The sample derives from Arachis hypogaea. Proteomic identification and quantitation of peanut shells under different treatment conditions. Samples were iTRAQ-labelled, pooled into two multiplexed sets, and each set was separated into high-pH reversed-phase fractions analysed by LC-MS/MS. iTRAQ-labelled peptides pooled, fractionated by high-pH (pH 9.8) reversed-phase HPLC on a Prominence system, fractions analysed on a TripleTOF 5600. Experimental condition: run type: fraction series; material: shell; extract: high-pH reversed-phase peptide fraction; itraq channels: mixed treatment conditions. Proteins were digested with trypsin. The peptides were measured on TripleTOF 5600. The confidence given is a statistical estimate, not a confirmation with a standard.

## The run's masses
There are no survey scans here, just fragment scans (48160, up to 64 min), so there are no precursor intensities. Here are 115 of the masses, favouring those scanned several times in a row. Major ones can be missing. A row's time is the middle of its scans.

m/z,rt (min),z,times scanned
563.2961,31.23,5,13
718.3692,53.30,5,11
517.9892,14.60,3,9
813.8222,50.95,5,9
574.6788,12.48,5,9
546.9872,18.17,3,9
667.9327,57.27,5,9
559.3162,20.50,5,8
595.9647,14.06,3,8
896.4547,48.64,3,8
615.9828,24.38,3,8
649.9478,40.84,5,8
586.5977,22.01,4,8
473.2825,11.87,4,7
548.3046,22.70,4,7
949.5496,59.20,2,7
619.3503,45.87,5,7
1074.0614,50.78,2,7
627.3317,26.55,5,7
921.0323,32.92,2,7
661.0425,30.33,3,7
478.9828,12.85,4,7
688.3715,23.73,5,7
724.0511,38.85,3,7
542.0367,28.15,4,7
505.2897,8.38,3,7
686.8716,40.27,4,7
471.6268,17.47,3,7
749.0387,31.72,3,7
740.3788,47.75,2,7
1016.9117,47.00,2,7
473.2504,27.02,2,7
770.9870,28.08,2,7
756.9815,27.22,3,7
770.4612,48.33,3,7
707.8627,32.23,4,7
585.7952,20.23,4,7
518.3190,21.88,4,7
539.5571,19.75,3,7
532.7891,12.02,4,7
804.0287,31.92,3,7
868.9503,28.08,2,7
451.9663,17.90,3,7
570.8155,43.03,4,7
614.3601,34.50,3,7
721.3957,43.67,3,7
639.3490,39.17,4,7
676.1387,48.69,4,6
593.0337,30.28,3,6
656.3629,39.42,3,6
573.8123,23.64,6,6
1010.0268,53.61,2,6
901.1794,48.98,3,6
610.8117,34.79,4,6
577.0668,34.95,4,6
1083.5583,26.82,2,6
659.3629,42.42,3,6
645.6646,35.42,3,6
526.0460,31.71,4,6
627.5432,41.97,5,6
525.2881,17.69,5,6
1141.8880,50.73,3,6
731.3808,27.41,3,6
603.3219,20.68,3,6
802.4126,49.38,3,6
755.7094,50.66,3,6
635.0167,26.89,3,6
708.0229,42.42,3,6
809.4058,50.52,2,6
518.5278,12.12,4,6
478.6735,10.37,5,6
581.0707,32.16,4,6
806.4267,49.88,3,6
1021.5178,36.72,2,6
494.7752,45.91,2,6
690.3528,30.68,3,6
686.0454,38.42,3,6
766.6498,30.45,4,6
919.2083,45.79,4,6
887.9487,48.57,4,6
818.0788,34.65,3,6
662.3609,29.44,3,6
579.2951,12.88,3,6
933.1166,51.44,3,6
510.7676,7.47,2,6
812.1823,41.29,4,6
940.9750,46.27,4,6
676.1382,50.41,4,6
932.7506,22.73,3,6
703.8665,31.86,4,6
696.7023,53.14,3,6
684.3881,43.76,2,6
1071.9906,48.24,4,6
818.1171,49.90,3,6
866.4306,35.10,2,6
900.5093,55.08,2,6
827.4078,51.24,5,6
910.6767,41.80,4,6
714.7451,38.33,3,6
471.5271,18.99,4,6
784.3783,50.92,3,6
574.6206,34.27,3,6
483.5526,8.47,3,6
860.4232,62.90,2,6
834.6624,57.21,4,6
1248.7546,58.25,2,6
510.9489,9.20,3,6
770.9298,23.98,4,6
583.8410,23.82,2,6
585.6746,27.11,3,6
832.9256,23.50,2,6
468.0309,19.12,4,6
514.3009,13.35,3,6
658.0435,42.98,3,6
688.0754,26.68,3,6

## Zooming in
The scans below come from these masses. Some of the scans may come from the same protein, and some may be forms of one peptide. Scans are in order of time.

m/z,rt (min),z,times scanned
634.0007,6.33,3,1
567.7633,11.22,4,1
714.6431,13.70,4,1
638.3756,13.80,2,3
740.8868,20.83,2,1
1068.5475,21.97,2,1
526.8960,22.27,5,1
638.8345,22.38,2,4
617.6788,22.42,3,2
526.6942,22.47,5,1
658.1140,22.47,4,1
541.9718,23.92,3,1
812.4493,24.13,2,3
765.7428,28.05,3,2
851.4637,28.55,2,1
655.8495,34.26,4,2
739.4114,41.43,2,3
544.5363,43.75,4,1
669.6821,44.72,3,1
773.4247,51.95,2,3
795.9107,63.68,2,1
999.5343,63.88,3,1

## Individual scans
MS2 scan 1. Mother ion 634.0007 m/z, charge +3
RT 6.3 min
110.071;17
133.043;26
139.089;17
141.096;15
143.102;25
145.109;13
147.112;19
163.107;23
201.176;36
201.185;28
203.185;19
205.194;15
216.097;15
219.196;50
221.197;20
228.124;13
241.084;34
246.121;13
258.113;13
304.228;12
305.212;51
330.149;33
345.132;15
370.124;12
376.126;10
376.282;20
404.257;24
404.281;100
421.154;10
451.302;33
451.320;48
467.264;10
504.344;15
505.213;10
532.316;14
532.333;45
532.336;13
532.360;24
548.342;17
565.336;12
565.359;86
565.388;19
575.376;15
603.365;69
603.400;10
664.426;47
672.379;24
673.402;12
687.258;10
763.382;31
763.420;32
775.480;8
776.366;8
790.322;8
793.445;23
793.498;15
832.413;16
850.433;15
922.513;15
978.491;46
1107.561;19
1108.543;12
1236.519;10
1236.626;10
Best match: [iTRAQ8plex]-VQAC[Carbamidomethyl]SQEEVNK[iTRAQ8plex] (confidence 0.99)
Protein: NADP-dependent glyceraldehyde-3-phosphate dehydrogenase (Ahy_B01g055207, A0A445AVK1)
Ion assignments:
- 451.320: y1
- 565.359: y2
- 664.426: y3
- 922.513: y5
- 404.281: b1
- 532.336: b2
- 603.365: b3
- 763.420: b4
- 850.433: b5
- 978.491: b6
- 548.342: y2-NH3
- 832.413: b5-H2O
- 376.282: a1
- 504.344: a2
- 575.376: a3
- 376.126: int. C[Carbamidomethyl]SQ
- 133.043: imm. C(cam)
- 305.212: whole tag

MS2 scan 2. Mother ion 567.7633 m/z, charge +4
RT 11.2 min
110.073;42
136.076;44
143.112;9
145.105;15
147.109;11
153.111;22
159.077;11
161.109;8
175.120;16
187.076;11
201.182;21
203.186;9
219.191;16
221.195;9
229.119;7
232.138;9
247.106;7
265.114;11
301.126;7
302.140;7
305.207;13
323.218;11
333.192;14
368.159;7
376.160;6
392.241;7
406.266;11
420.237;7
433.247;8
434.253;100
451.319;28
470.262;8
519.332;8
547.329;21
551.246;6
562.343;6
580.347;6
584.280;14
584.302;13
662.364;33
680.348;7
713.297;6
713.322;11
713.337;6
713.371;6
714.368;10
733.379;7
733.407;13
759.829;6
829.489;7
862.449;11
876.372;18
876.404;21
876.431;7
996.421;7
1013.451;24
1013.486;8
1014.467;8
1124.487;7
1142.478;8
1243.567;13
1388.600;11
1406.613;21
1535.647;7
Best match: [iTRAQ8plex]-ELDAEYTEHYENHTGR (confidence 0.99)
Protein: Glycosyltransferase (Ahy_A03g011357, A0A445DQH5)
Ion assignments:
- 175.120: y1
- 232.138: y2
- 333.192: y3
- 584.280: y5
- 713.337: y6
- 876.404: y7
- 1013.451: y8
- 1142.478: y9
- 1243.567: y10
- 1406.613: y11
- 1535.647: y12
- 434.253: b1
- 547.329: b2
- 662.364: b3
- 733.407: b4
- 862.449: b5
- 996.421: y8-NH3
- 1124.487: y9-H2O
- 1388.600: y11-H2O
- 759.829: y12-NH3^2+
- 406.266: a1
- 159.077: int. TG
- 229.119: int. LD
- 368.159: int. TEH
- 110.073: imm. H
- 136.076: imm. Y

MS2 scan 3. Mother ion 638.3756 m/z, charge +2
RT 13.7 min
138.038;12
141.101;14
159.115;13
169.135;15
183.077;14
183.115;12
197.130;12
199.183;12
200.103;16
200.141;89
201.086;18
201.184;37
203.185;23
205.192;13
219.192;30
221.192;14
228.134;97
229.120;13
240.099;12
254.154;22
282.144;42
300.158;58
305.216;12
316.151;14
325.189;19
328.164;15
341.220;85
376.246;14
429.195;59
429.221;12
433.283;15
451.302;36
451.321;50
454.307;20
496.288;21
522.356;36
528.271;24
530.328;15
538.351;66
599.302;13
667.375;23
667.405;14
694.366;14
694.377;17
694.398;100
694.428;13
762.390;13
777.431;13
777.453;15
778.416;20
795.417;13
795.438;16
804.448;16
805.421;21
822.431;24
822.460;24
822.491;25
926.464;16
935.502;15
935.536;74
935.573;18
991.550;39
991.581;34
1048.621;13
Best match: NLILQGDAK[iTRAQ8plex] (confidence 0.99)
Protein: Legume lectin domain-containing protein (Ahy_A09g041438, A0A445BCR7)
Ion assignments:
- 451.321: y1
- 522.356: y2
- 694.398: y4
- 822.460: y5
- 935.536: y6
- 1048.621: y7
- 228.134: b2
- 341.220: b3
- 454.307: b4
- 804.448: y5-H2O
- 805.421: y5-NH3
- 200.141: a2

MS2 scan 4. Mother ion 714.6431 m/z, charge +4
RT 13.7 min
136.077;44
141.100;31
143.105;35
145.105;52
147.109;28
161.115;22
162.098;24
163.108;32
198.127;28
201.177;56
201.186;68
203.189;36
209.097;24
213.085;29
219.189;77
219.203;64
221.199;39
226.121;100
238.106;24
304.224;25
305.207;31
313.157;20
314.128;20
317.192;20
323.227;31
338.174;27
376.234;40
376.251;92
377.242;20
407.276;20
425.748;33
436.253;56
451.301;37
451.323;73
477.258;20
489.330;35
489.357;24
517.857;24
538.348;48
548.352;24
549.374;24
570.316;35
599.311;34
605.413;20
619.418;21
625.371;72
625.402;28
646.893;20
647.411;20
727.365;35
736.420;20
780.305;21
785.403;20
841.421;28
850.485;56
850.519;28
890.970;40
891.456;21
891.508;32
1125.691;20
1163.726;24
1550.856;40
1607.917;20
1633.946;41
Best match: [iTRAQ8plex]-AIIK[iTRAQ8plex]EEEETEPQPQSSK[iTRAQ8plex] (confidence 0.99)
Protein: AB hydrolase-1 domain-containing protein (Ahy_B06g081044, A0A444YJU9)
Ion assignments:
- 451.323: y1
- 538.348: y2
- 625.371: y3
- 850.485: y5
- 425.748: y5^2+
- 376.251: b1
- 489.330: b2
- 517.857: b4^2+
- 646.893: b6^2+
- 1550.856: b8
- 890.970: b10^2+
- 736.420: y4-NH3
- 1633.946: b9-H2O

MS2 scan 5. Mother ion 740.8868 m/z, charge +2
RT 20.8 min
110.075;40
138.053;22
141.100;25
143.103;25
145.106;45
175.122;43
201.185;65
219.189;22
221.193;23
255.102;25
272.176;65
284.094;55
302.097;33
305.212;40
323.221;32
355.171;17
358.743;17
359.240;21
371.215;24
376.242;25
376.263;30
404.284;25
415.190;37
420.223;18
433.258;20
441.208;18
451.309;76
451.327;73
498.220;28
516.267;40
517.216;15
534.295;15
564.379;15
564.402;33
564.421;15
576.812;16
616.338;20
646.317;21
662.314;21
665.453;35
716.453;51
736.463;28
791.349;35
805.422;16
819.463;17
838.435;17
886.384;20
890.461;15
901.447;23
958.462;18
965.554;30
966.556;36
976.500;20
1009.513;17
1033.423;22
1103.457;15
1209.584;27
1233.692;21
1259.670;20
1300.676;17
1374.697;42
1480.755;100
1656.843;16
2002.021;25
Best match: no peptide assigned

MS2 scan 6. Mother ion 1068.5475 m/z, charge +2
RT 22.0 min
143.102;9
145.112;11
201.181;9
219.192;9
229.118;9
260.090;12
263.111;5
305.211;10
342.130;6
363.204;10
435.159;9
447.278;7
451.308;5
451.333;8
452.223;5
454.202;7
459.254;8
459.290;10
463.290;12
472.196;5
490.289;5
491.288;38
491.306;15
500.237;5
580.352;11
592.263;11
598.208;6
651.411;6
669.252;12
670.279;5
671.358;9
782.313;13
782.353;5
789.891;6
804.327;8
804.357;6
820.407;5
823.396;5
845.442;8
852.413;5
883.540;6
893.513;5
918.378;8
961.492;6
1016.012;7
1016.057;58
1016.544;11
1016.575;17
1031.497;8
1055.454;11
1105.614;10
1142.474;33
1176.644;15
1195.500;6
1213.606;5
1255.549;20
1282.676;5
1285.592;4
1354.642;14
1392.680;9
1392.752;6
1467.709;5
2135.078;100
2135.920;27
Best match: [iTRAQ8plex]-WPQEDAPDEIAEK[iTRAQ8plex] (confidence 0.99)
Protein: AB hydrolase-1 domain-containing protein (Ahy_B06g081044, A0A444YJU9)
Ion assignments:
- 451.308: y1
- 580.352: y2
- 651.411: y3
- 893.513: y5
- 1105.614: y7
- 1176.644: y8
- 823.396: y12^2+
- 491.288: b1
- 845.442: b4
- 1031.497: b6
- 1354.642: b9-H2O
- 1467.709: b10-H2O
- 463.290: a1
- 305.211: whole tag

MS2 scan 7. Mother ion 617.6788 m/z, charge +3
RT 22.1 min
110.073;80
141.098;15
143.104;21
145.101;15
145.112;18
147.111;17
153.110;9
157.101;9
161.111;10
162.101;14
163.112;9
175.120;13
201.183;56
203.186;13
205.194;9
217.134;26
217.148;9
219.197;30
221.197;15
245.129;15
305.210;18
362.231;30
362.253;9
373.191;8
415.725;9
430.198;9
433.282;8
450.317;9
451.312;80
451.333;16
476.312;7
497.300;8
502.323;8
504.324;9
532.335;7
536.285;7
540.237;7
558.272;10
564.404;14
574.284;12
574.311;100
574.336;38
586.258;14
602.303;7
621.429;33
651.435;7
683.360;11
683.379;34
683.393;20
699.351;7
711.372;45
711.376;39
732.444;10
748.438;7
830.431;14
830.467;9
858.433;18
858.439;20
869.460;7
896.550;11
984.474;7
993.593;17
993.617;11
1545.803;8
Best match: [iTRAQ8plex]-GPDHFPFQGIK[iTRAQ8plex] (confidence 0.99)
Protein: NADP-dependent glyceraldehyde-3-phosphate dehydrogenase (Ahy_B01g055207, A0A445AVK1)
Ion assignments:
- 451.312: y1
- 564.404: y2
- 621.429: y3
- 896.550: y5
- 993.593: y6
- 497.300: y6^2+
- 362.231: b1
- 574.311: b3
- 711.372: b4
- 858.439: b5
- 732.444: y4-NH3
- 683.379: a4
- 110.073: imm. H
- 305.210: whole tag

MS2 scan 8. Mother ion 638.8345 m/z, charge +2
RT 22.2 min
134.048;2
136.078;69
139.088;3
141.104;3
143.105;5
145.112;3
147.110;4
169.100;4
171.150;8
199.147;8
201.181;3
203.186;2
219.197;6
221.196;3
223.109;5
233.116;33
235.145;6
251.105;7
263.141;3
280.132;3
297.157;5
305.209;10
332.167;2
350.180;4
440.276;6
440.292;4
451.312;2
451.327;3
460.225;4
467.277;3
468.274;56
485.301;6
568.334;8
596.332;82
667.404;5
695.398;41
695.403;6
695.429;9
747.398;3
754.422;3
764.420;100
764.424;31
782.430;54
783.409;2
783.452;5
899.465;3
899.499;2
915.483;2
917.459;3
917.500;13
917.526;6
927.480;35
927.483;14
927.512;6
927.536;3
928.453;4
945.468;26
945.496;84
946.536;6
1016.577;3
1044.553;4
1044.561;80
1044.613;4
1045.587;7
Best match: [iTRAQ8plex]-YQVSYVVD (confidence 0.98)
Protein: Legume lectin domain-containing protein (Ahy_A09g041438, A0A445BCR7)
Ion assignments:
- 468.274: b1
- 596.332: b2
- 695.403: b3
- 782.430: b4
- 945.496: b5
- 1044.561: b6
- 764.424: b4-H2O
- 927.483: b5-H2O
- 440.276: a1
- 568.334: a2
- 667.404: a3
- 917.500: a5
- 136.078: imm. Y
- 305.209: whole tag

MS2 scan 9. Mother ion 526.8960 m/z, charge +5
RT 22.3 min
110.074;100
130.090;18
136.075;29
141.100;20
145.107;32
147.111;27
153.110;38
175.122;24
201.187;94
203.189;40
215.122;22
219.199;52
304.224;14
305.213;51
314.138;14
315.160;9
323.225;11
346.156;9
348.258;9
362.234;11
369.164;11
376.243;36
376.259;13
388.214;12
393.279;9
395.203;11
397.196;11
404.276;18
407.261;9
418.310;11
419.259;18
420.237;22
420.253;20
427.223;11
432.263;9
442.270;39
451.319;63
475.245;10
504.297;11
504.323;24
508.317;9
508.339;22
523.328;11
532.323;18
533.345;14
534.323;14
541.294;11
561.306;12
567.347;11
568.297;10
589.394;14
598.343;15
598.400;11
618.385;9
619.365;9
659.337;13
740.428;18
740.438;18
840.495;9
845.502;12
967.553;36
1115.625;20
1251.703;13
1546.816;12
Best match: [iTRAQ8plex]-HLQGVQFHPESIITTEGK[iTRAQ8plex] selected as M+1 (confidence 0.75)
Protein: anthranilate synthase (Ahy_A03g010280, A0A445DLS8), if the peptide is right
Ion assignments:
- 451.319: y1
- 508.339: y2
- 420.237: y5^2+
- 442.270: b1
- 740.438: b4
- 420.253: b5^2+
- 967.553: b6
- 1251.703: b8
- 619.365: y3-H2O
- 1546.816: b11-H2O
- 110.074: imm. H
- 305.213: whole tag

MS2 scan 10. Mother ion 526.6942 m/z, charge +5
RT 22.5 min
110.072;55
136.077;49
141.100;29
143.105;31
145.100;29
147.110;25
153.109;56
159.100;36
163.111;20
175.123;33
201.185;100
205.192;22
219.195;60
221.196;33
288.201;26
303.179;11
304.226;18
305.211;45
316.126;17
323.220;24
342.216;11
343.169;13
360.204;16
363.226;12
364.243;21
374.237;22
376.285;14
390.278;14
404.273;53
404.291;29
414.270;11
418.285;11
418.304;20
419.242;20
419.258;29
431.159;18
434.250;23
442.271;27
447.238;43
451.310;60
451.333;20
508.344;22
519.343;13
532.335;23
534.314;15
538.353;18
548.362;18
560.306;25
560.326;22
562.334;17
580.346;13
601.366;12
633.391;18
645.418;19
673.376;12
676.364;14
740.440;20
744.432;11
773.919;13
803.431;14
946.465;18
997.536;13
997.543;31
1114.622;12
Best match: [iTRAQ8plex]-HLQGVQFHPESIITTEGK[iTRAQ8plex] (confidence 0.90)
Protein: anthranilate synthase (Ahy_A03g010280, A0A445DLS8)
Ion assignments:
- 451.310: y1
- 508.344: y2
- 442.271: b1
- 342.216: b3^2+
- 740.440: b4
- 1114.622: b7
- 773.919: b11-H2O^2+
- 414.270: a1
- 110.072: imm. H
- 305.211: whole tag

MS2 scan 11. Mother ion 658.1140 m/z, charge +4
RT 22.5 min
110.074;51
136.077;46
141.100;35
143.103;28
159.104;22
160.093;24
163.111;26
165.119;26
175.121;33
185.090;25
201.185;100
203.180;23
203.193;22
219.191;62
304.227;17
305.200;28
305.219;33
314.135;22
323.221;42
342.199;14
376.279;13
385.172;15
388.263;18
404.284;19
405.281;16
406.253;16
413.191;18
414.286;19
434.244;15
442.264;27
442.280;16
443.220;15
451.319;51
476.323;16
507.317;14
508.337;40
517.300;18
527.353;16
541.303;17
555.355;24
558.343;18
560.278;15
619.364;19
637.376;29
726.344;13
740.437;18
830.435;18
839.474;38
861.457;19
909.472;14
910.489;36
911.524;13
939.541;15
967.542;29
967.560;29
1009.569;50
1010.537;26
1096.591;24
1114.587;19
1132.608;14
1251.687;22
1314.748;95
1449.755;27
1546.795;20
Same neutral mass as scan 10, at another charge and at about the same time. Shared peaks include that scan's b1, b4, y1 and y2.
Best match: [iTRAQ8plex]-HLQGVQFHPESIITTEGK[iTRAQ8plex] (confidence 0.99)
Protein: anthranilate synthase (Ahy_A03g010280, A0A445DLS8)
Ion assignments:
- 451.319: y1
- 508.337: y2
- 637.376: y3
- 839.474: y5
- 442.264: b1
- 555.355: b2
- 740.437: b4
- 967.560: b6
- 1251.687: b8
- 619.364: y3-H2O
- 1546.795: b11-H2O
- 527.353: a2
- 314.135: int. PES
- 413.191: int. QFH

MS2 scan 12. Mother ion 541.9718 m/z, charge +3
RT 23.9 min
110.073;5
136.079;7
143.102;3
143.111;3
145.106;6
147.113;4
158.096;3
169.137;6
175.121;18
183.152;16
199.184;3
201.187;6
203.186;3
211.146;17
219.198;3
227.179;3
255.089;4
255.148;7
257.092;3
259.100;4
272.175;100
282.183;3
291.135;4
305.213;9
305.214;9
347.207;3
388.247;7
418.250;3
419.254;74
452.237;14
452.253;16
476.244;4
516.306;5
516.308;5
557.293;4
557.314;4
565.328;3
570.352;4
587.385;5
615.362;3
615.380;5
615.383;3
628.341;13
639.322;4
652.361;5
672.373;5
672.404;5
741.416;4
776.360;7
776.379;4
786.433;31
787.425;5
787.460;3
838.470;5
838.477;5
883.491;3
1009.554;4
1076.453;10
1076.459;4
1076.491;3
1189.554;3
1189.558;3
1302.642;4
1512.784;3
Best match: [iTRAQ8plex]-NPVGNPLAGIDPR (confidence 0.99)
Protein: Ferredoxin--nitrite reductase, chloroplastic (Ahy_B10g103087, A0A444X377)
Ion assignments:
- 175.121: y1
- 272.175: y2
- 557.314: y5
- 628.341: y6
- 741.416: y7
- 838.477: y8
- 1009.554: y10
- 419.254: b1
- 516.308: b2
- 615.380: b3
- 672.404: b4
- 786.433: b5
- 883.491: b6
- 255.148: y2-NH3
- 587.385: a3
- 211.146: int. PL
- 282.183: int. PLA
- 305.213: whole tag

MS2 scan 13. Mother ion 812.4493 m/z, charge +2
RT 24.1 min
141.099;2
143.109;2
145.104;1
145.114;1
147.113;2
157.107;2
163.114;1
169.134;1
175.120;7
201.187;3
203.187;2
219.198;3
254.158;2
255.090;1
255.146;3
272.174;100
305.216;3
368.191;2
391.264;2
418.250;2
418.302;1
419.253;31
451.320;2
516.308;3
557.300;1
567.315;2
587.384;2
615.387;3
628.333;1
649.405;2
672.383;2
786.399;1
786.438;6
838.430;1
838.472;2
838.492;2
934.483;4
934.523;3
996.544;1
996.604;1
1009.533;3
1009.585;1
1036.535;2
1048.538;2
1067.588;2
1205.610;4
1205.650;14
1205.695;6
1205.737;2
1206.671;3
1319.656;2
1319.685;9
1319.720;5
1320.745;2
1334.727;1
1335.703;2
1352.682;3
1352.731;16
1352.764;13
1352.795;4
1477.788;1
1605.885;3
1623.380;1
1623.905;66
Same neutral mass as scan 12, in a different charge state and at about the same time. The peaks in common include that scan's b2, b3, b5, y1, y2, y6, y8 and y10.
Best match: [iTRAQ8plex]-NPVGNPLAGIDPR (confidence 0.99)
Protein: Ferredoxin--nitrite reductase, chloroplastic (Ahy_B10g103087, A0A444X377)
Ion assignments:
- 175.120: y1
- 272.174: y2
- 557.300: y5
- 628.333: y6
- 838.472: y8
- 1009.533: y10
- 1205.650: y12
- 419.253: b1
- 516.308: b2
- 615.387: b3
- 672.383: b4
- 786.438: b5
- 1067.588: b8
- 1352.731: b11
- 157.107: y1-H2O
- 254.158: y2-H2O
- 255.146: y2-NH3
- 934.523: y9-H2O
- 1334.727: b11-H2O
- 1335.703: b11-NH3
- 391.264: a1
- 587.384: a3
- 1623.905: prec
- 368.191: int. PVGN

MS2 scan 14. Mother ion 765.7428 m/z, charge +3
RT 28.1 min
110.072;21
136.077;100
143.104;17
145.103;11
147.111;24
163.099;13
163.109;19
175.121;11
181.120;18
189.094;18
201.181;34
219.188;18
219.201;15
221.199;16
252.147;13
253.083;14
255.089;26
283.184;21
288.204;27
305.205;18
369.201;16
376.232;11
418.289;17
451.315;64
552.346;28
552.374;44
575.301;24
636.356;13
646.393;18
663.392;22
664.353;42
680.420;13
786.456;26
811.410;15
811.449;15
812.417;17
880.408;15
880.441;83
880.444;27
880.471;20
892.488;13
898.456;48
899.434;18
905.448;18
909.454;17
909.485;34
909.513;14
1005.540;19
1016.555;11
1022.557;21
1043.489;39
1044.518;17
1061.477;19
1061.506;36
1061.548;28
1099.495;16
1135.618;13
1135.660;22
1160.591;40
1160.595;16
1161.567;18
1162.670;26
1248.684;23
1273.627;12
Best match: [iTRAQ8plex]-GGSSAFSYVLIDNQTK[iTRAQ8plex] (confidence 0.99)
Protein: Carbohydrate kinase PfkB domain-containing protein (Ahy_A06g027821, A0A445CPX0)
Ion assignments:
- 451.315: y1
- 552.374: y2
- 680.420: y3
- 909.485: y5
- 1022.557: y6
- 1135.660: y7
- 664.353: b5
- 811.410: b6
- 898.456: b7
- 1061.506: b8
- 1160.591: b9
- 663.392: y3-NH3
- 1005.540: y6-NH3
- 575.301: b4-H2O
- 880.444: b7-H2O
- 1043.489: b8-H2O
- 636.356: a5
- 136.077: imm. Y

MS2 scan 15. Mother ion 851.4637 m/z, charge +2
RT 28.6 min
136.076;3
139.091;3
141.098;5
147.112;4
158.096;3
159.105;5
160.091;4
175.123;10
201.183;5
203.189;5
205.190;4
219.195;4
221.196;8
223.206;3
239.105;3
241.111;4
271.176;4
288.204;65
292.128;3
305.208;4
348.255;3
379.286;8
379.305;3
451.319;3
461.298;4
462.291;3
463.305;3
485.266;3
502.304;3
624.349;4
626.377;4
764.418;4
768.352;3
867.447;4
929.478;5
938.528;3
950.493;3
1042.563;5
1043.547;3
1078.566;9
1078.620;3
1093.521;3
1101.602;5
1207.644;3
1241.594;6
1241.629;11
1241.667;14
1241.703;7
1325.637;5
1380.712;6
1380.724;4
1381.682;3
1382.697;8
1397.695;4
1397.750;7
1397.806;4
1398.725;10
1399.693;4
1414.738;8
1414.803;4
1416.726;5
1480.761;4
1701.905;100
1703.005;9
Best match: [iTRAQ8plex]-RYQVSYVVDLR (confidence 0.95)
Protein: Legume lectin domain-containing protein (Ahy_A09g041438, A0A445BCR7)
Ion assignments:
- 288.204: y2
- 502.304: y4
- 764.418: y6
- 1241.667: y10
- 938.528: b5
- 1101.602: b6
- 1414.738: b9
- 158.096: y1-NH3
- 271.176: y2-NH3
- 485.266: y4-NH3
- 1397.750: b9-NH3
- 136.076: imm. Y

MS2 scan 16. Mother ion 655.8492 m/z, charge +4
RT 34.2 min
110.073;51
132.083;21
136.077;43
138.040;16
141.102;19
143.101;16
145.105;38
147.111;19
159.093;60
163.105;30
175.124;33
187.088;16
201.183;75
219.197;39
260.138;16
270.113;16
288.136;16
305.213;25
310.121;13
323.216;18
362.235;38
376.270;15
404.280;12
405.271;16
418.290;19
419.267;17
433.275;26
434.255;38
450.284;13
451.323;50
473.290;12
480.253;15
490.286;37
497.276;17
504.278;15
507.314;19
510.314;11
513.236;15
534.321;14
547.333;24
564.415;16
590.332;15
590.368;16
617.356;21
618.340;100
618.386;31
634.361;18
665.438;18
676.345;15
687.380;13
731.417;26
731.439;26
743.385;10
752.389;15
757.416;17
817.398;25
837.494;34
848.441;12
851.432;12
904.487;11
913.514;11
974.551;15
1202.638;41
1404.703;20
Best match: [iTRAQ8plex]-GAGQIVTWVSDPMHGN[Deamidated]TIK[iTRAQ8plex] (confidence 0.98)
Protein: Phospho-2-dehydro-3-deoxyheptonate aldolase (Ahy_A10g050833, A0A445BAL3)
Ion assignments:
- 451.323: y1
- 665.438: y3
- 837.494: y5
- 974.551: y6
- 1202.638: y8
- 1404.703: y10
- 752.389: y11^2+
- 362.235: b1
- 433.275: b2
- 490.286: b3
- 618.340: b4
- 731.439: b5
- 743.385: y11-H2O^2+
- 405.271: a2
- 110.073: imm. H
- 159.093: imm. W
- 305.213: whole tag

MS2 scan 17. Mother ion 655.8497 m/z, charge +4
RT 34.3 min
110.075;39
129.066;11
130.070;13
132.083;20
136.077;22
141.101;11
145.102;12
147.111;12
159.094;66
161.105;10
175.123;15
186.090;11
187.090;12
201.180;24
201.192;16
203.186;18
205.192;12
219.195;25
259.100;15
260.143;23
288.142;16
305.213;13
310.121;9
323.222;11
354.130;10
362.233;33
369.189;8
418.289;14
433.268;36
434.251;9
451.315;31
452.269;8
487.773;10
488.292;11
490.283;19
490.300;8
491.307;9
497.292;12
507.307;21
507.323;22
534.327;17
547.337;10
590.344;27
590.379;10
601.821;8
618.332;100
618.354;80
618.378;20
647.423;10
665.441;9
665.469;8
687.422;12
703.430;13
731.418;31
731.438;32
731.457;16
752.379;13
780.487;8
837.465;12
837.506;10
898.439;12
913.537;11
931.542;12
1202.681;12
The same precursor as scan 16 and at about the same time. The peaks in common include that scan's b1, b2, b4, b5, y1, y3, y5 and y11^2+.
Best match: [iTRAQ8plex]-GAGQIVTWVSDPMHGN[Deamidated]TIK[iTRAQ8plex] (confidence 0.95)
Protein: Phospho-2-dehydro-3-deoxyheptonate aldolase (Ahy_A10g050833, A0A445BAL3)
Ion assignments:
- 451.315: y1
- 665.441: y3
- 780.487: y4
- 837.506: y5
- 487.773: y6^2+
- 601.821: y8^2+
- 752.379: y11^2+
- 362.233: b1
- 433.268: b2
- 490.300: b3
- 618.354: b4
- 731.438: b5
- 931.542: b7
- 647.423: y3-H2O
- 913.537: b7-H2O
- 703.430: a5
- 159.094: imm. W

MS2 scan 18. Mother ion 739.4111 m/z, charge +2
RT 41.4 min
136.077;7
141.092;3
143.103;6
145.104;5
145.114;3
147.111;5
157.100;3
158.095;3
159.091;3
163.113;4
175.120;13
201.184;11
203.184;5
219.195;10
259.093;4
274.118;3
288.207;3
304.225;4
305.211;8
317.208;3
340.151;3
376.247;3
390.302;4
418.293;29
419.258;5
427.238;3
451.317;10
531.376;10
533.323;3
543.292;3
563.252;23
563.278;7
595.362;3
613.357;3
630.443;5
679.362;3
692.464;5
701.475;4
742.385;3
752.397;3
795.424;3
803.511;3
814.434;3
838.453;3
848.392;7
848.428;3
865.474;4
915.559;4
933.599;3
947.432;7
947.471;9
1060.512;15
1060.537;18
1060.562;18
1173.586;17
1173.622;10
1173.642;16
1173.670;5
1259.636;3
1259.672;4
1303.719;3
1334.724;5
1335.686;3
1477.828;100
Best match: [iTRAQ8plex]-IIVAVDSWDR (confidence 0.99)
Protein: Uncharacterized protein (Ahy_A01g003836, A0A445EU15)
Ion assignments:
- 175.120: y1
- 563.252: y4
- 848.392: y7
- 947.471: y8
- 1060.537: y9
- 418.293: b1
- 531.376: b2
- 630.443: b3
- 701.475: b4
- 915.559: b6
- 1303.719: b9
- 158.095: y1-NH3
- 390.302: a1
- 1477.828: prec
- 159.091: imm. W
- 305.211: whole tag

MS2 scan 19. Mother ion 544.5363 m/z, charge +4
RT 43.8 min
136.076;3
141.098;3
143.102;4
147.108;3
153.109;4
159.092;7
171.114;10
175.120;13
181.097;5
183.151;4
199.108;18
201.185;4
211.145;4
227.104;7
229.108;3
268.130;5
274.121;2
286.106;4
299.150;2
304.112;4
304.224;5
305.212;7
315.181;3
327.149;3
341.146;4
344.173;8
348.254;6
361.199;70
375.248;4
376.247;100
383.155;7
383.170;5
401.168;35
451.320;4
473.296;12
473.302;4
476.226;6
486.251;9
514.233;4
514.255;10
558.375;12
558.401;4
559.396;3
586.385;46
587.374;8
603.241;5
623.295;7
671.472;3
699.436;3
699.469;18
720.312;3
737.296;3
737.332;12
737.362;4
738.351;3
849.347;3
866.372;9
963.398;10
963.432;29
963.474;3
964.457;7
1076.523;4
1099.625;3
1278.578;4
Best match: [iTRAQ8plex]-APILPTSDLPENFDWR (confidence 0.99)
Protein: Cysteine proteinase (Ahy_B06g079858, A0A444YGD5)
Ion assignments:
- 175.120: y1
- 361.199: y2
- 476.226: y3
- 623.295: y4
- 737.332: y5
- 866.372: y6
- 963.432: y7
- 1076.523: y8
- 1278.578: y10
- 376.247: b1
- 473.302: b2
- 586.385: b3
- 699.469: b4
- 1099.625: b8
- 344.173: y2-NH3
- 720.312: y5-NH3
- 849.347: y6-NH3
- 348.254: a1
- 558.401: a3
- 671.472: a4
- 171.114: int. PT-CO
- 181.097: int. PT-H2O
- 183.151: int. PI-CO
- 199.108: int. PT
- 211.145: int. PI
- 227.104: int. PE
- 286.106: int. TSD-H2O
- 304.112: int. TSD
- 341.146: int. PEN
- 401.168: int. PTSD
- 603.241: int. PENFD
- 159.092: imm. W
- 305.212: whole tag

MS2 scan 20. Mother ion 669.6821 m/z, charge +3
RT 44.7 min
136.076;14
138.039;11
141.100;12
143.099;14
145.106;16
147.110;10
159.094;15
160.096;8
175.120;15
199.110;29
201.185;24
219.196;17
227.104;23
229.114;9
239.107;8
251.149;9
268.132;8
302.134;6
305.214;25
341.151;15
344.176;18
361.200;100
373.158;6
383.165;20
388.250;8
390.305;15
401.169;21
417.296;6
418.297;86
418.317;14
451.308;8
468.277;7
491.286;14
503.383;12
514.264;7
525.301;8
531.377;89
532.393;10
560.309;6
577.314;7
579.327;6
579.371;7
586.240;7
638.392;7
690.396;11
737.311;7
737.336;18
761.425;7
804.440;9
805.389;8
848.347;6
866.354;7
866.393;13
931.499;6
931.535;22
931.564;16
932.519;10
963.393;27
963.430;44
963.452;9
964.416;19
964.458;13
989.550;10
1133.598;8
Compared with scan 19, the neutral mass is about 168.09 Da lighter. The peaks in common include that scan's y1, y2, y5 and y7. Moved by the same mass: that scan's b3 to 418.297 (b1 here), b4 to 531.377 (b2 here), b8 to 931.535 (b6 here).
Best match: [iTRAQ8plex]-ILPTSDLPENFDWR (confidence 0.99)
Protein: Cysteine proteinase (Ahy_B06g079858, A0A444YGD5)
Ion assignments:
- 175.120: y1
- 361.200: y2
- 737.336: y5
- 866.393: y6
- 963.430: y7
- 418.297: b1
- 531.377: b2
- 931.535: b6
- 344.176: y2-NH3
- 390.305: a1
- 503.383: a2
- 227.104: int. PE
- 401.169: int. PTSD
- 159.094: imm. W
- 305.214: whole tag

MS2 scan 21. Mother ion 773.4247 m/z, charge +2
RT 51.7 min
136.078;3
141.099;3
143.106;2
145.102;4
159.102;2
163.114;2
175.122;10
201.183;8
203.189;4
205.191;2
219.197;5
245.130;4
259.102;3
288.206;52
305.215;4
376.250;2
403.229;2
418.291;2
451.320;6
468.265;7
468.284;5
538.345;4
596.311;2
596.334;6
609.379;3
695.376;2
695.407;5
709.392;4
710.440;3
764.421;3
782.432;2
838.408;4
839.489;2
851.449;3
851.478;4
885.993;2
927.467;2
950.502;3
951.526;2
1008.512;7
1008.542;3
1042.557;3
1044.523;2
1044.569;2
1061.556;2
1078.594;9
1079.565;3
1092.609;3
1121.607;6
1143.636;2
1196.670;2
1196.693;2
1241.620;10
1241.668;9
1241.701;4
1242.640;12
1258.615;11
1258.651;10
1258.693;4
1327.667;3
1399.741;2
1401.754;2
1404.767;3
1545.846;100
Compared with scan 15, the neutral mass is about 156.08 Da lighter. Recurring here: scan 15's y2 and y6. Shifted by that mass: that scan's b5 to 782.432 (b4 here), b9 to 1258.651 (b8 here).
Best match: [iTRAQ8plex]-YQVSYVVDLR (confidence 0.99)
Protein: Legume lectin domain-containing protein (Ahy_A09g041438, A0A445BCR7)
Ion assignments:
- 175.122: y1
- 288.206: y2
- 403.229: y3
- 764.421: y6
- 851.449: y7
- 1078.594: y9
- 468.284: b1
- 596.334: b2
- 695.407: b3
- 782.432: b4
- 1044.569: b6
- 1143.636: b7
- 1258.651: b8
- 1061.556: y9-NH3
- 1241.620: b8-NH3
- 136.078: imm. Y
- 305.215: whole tag

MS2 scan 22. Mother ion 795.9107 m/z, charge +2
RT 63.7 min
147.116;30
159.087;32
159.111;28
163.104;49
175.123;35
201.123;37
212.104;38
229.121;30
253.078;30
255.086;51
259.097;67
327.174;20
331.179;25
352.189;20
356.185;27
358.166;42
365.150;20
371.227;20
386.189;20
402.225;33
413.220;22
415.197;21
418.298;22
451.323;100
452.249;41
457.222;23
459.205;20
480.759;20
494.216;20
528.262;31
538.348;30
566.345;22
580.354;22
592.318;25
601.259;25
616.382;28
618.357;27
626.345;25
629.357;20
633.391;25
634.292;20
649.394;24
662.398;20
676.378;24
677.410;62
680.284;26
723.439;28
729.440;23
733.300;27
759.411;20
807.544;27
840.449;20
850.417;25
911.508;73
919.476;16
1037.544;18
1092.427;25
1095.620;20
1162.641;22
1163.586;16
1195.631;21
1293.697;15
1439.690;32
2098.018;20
Best match: unidentified

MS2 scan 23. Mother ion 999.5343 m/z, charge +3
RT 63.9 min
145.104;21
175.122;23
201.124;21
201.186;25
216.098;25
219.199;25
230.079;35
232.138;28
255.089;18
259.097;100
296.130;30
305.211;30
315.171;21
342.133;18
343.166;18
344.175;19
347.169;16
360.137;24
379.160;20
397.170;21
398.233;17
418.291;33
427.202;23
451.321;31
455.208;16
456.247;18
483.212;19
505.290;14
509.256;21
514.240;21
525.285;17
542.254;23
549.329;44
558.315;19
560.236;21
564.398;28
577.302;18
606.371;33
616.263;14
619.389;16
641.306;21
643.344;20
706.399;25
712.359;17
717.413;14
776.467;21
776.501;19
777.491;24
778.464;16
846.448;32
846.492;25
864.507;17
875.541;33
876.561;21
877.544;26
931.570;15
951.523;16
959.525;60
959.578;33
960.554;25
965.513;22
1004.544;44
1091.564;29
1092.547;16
Best match: [iTRAQ8plex]-LMPAELPESTLFSALSGAGIVFLDGR selected as M+1 (confidence 0.80)
Protein: Carbohydrate kinase PfkB domain-containing protein (Ahy_A06g027821, A0A445CPX0), if the peptide is right
Ion assignments:
- 175.122: y1
- 232.138: y2
- 347.169: y3
- 706.399: y6
- 1004.544: y10
- 1091.564: y11
- 418.291: b1
- 549.329: b2
- 717.413: b4
- 846.448: b5
- 959.525: b6
- 305.211: whole tag

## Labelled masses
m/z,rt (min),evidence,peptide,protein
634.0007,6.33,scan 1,[iTRAQ8plex]-VQAC[Carbamidomethyl]SQEEVNK[iTRAQ8plex],NADP-dependent glyceraldehyde-3-phosphate dehydrogenase (A0A445AVK1)
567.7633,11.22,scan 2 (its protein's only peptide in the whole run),[iTRAQ8plex]-ELDAEYTEHYENHTGR,Glycosyltransferase (A0A445DQH5) (rests on one peptide)
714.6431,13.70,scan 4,[iTRAQ8plex]-AIIK[iTRAQ8plex]EEEETEPQPQSSK[iTRAQ8plex],AB hydrolase-1 domain-containing protein (A0A444YJU9)
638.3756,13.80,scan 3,NLILQGDAK[iTRAQ8plex],Legume lectin domain-containing protein (A0A445BCR7)
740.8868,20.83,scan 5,unknown,-
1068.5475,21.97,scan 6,[iTRAQ8plex]-WPQEDAPDEIAEK[iTRAQ8plex],AB hydrolase-1 domain-containing protein (A0A444YJU9)
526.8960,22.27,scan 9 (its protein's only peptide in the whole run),[iTRAQ8plex]-HLQGVQFHPESIITTEGK[iTRAQ8plex] selected as M+1 (uncertain),"anthranilate synthase (A0A445DLS8), if the peptide is right (rests on one peptide)"
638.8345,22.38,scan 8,[iTRAQ8plex]-YQVSYVVD,Legume lectin domain-containing protein (A0A445BCR7)
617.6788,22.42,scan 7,[iTRAQ8plex]-GPDHFPFQGIK[iTRAQ8plex],NADP-dependent glyceraldehyde-3-phosphate dehydrogenase (A0A445AVK1)
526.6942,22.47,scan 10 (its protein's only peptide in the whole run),[iTRAQ8plex]-HLQGVQFHPESIITTEGK[iTRAQ8plex],anthranilate synthase (A0A445DLS8) (rests on one peptide)
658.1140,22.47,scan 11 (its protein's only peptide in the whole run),[iTRAQ8plex]-HLQGVQFHPESIITTEGK[iTRAQ8plex],anthranilate synthase (A0A445DLS8) (rests on one peptide)
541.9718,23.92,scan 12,[iTRAQ8plex]-NPVGNPLAGIDPR,"Ferredoxin--nitrite reductase, chloroplastic (A0A444X377)"
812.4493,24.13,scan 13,[iTRAQ8plex]-NPVGNPLAGIDPR,"Ferredoxin--nitrite reductase, chloroplastic (A0A444X377)"
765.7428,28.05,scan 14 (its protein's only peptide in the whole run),[iTRAQ8plex]-GGSSAFSYVLIDNQTK[iTRAQ8plex],Carbohydrate kinase PfkB domain-containing protein (A0A445CPX0) (rests on one peptide)
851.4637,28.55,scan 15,[iTRAQ8plex]-RYQVSYVVDLR,Legume lectin domain-containing protein (A0A445BCR7)
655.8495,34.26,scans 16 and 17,[iTRAQ8plex]-GAGQIVTWVSDPMHGN[Deamidated]TIK[iTRAQ8plex],Phospho-2-dehydro-3-deoxyheptonate aldolase (A0A445BAL3)
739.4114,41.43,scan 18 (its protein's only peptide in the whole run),[iTRAQ8plex]-IIVAVDSWDR,Uncharacterized protein (A0A445EU15) (rests on one peptide)
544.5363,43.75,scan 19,[iTRAQ8plex]-APILPTSDLPENFDWR,Cysteine proteinase (A0A444YGD5)
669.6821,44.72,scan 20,[iTRAQ8plex]-ILPTSDLPENFDWR,Cysteine proteinase (A0A444YGD5)
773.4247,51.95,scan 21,[iTRAQ8plex]-YQVSYVVDLR,Legume lectin domain-containing protein (A0A445BCR7)
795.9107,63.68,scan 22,unknown,-
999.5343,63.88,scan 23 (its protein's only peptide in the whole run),[iTRAQ8plex]-LMPAELPESTLFSALSGAGIVFLDGR selected as M+1 (uncertain),"Carbohydrate kinase PfkB domain-containing protein (A0A445CPX0), if the peptide is right (rests on one peptide)"

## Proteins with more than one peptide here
- Scans 1 and 7: 2 peptides of NADP-dependent glyceraldehyde-3-phosphate dehydrogenase (Ahy_B01g055207, A0A445AVK1). These scans cover residues 47-57 and 452-462 of its 496 residues.
- Scans 3, 8, 15 and 21: 4 peptides of Legume lectin domain-containing protein (Ahy_A09g041438, A0A445BCR7). These scans cover residues 45-53 and 223-233 of its 281 residues.
- Scans 4 and 6: 2 peptides of AB hydrolase-1 domain-containing protein (Ahy_B06g081044, A0A444YJU9). These scans cover residues 2-18 and 398-410 of its 485 residues.
- Scans 19 and 20: 2 peptides of Cysteine proteinase (Ahy_B06g079858, A0A444YGD5). These scans cover residues 119-134 of its 360 residues.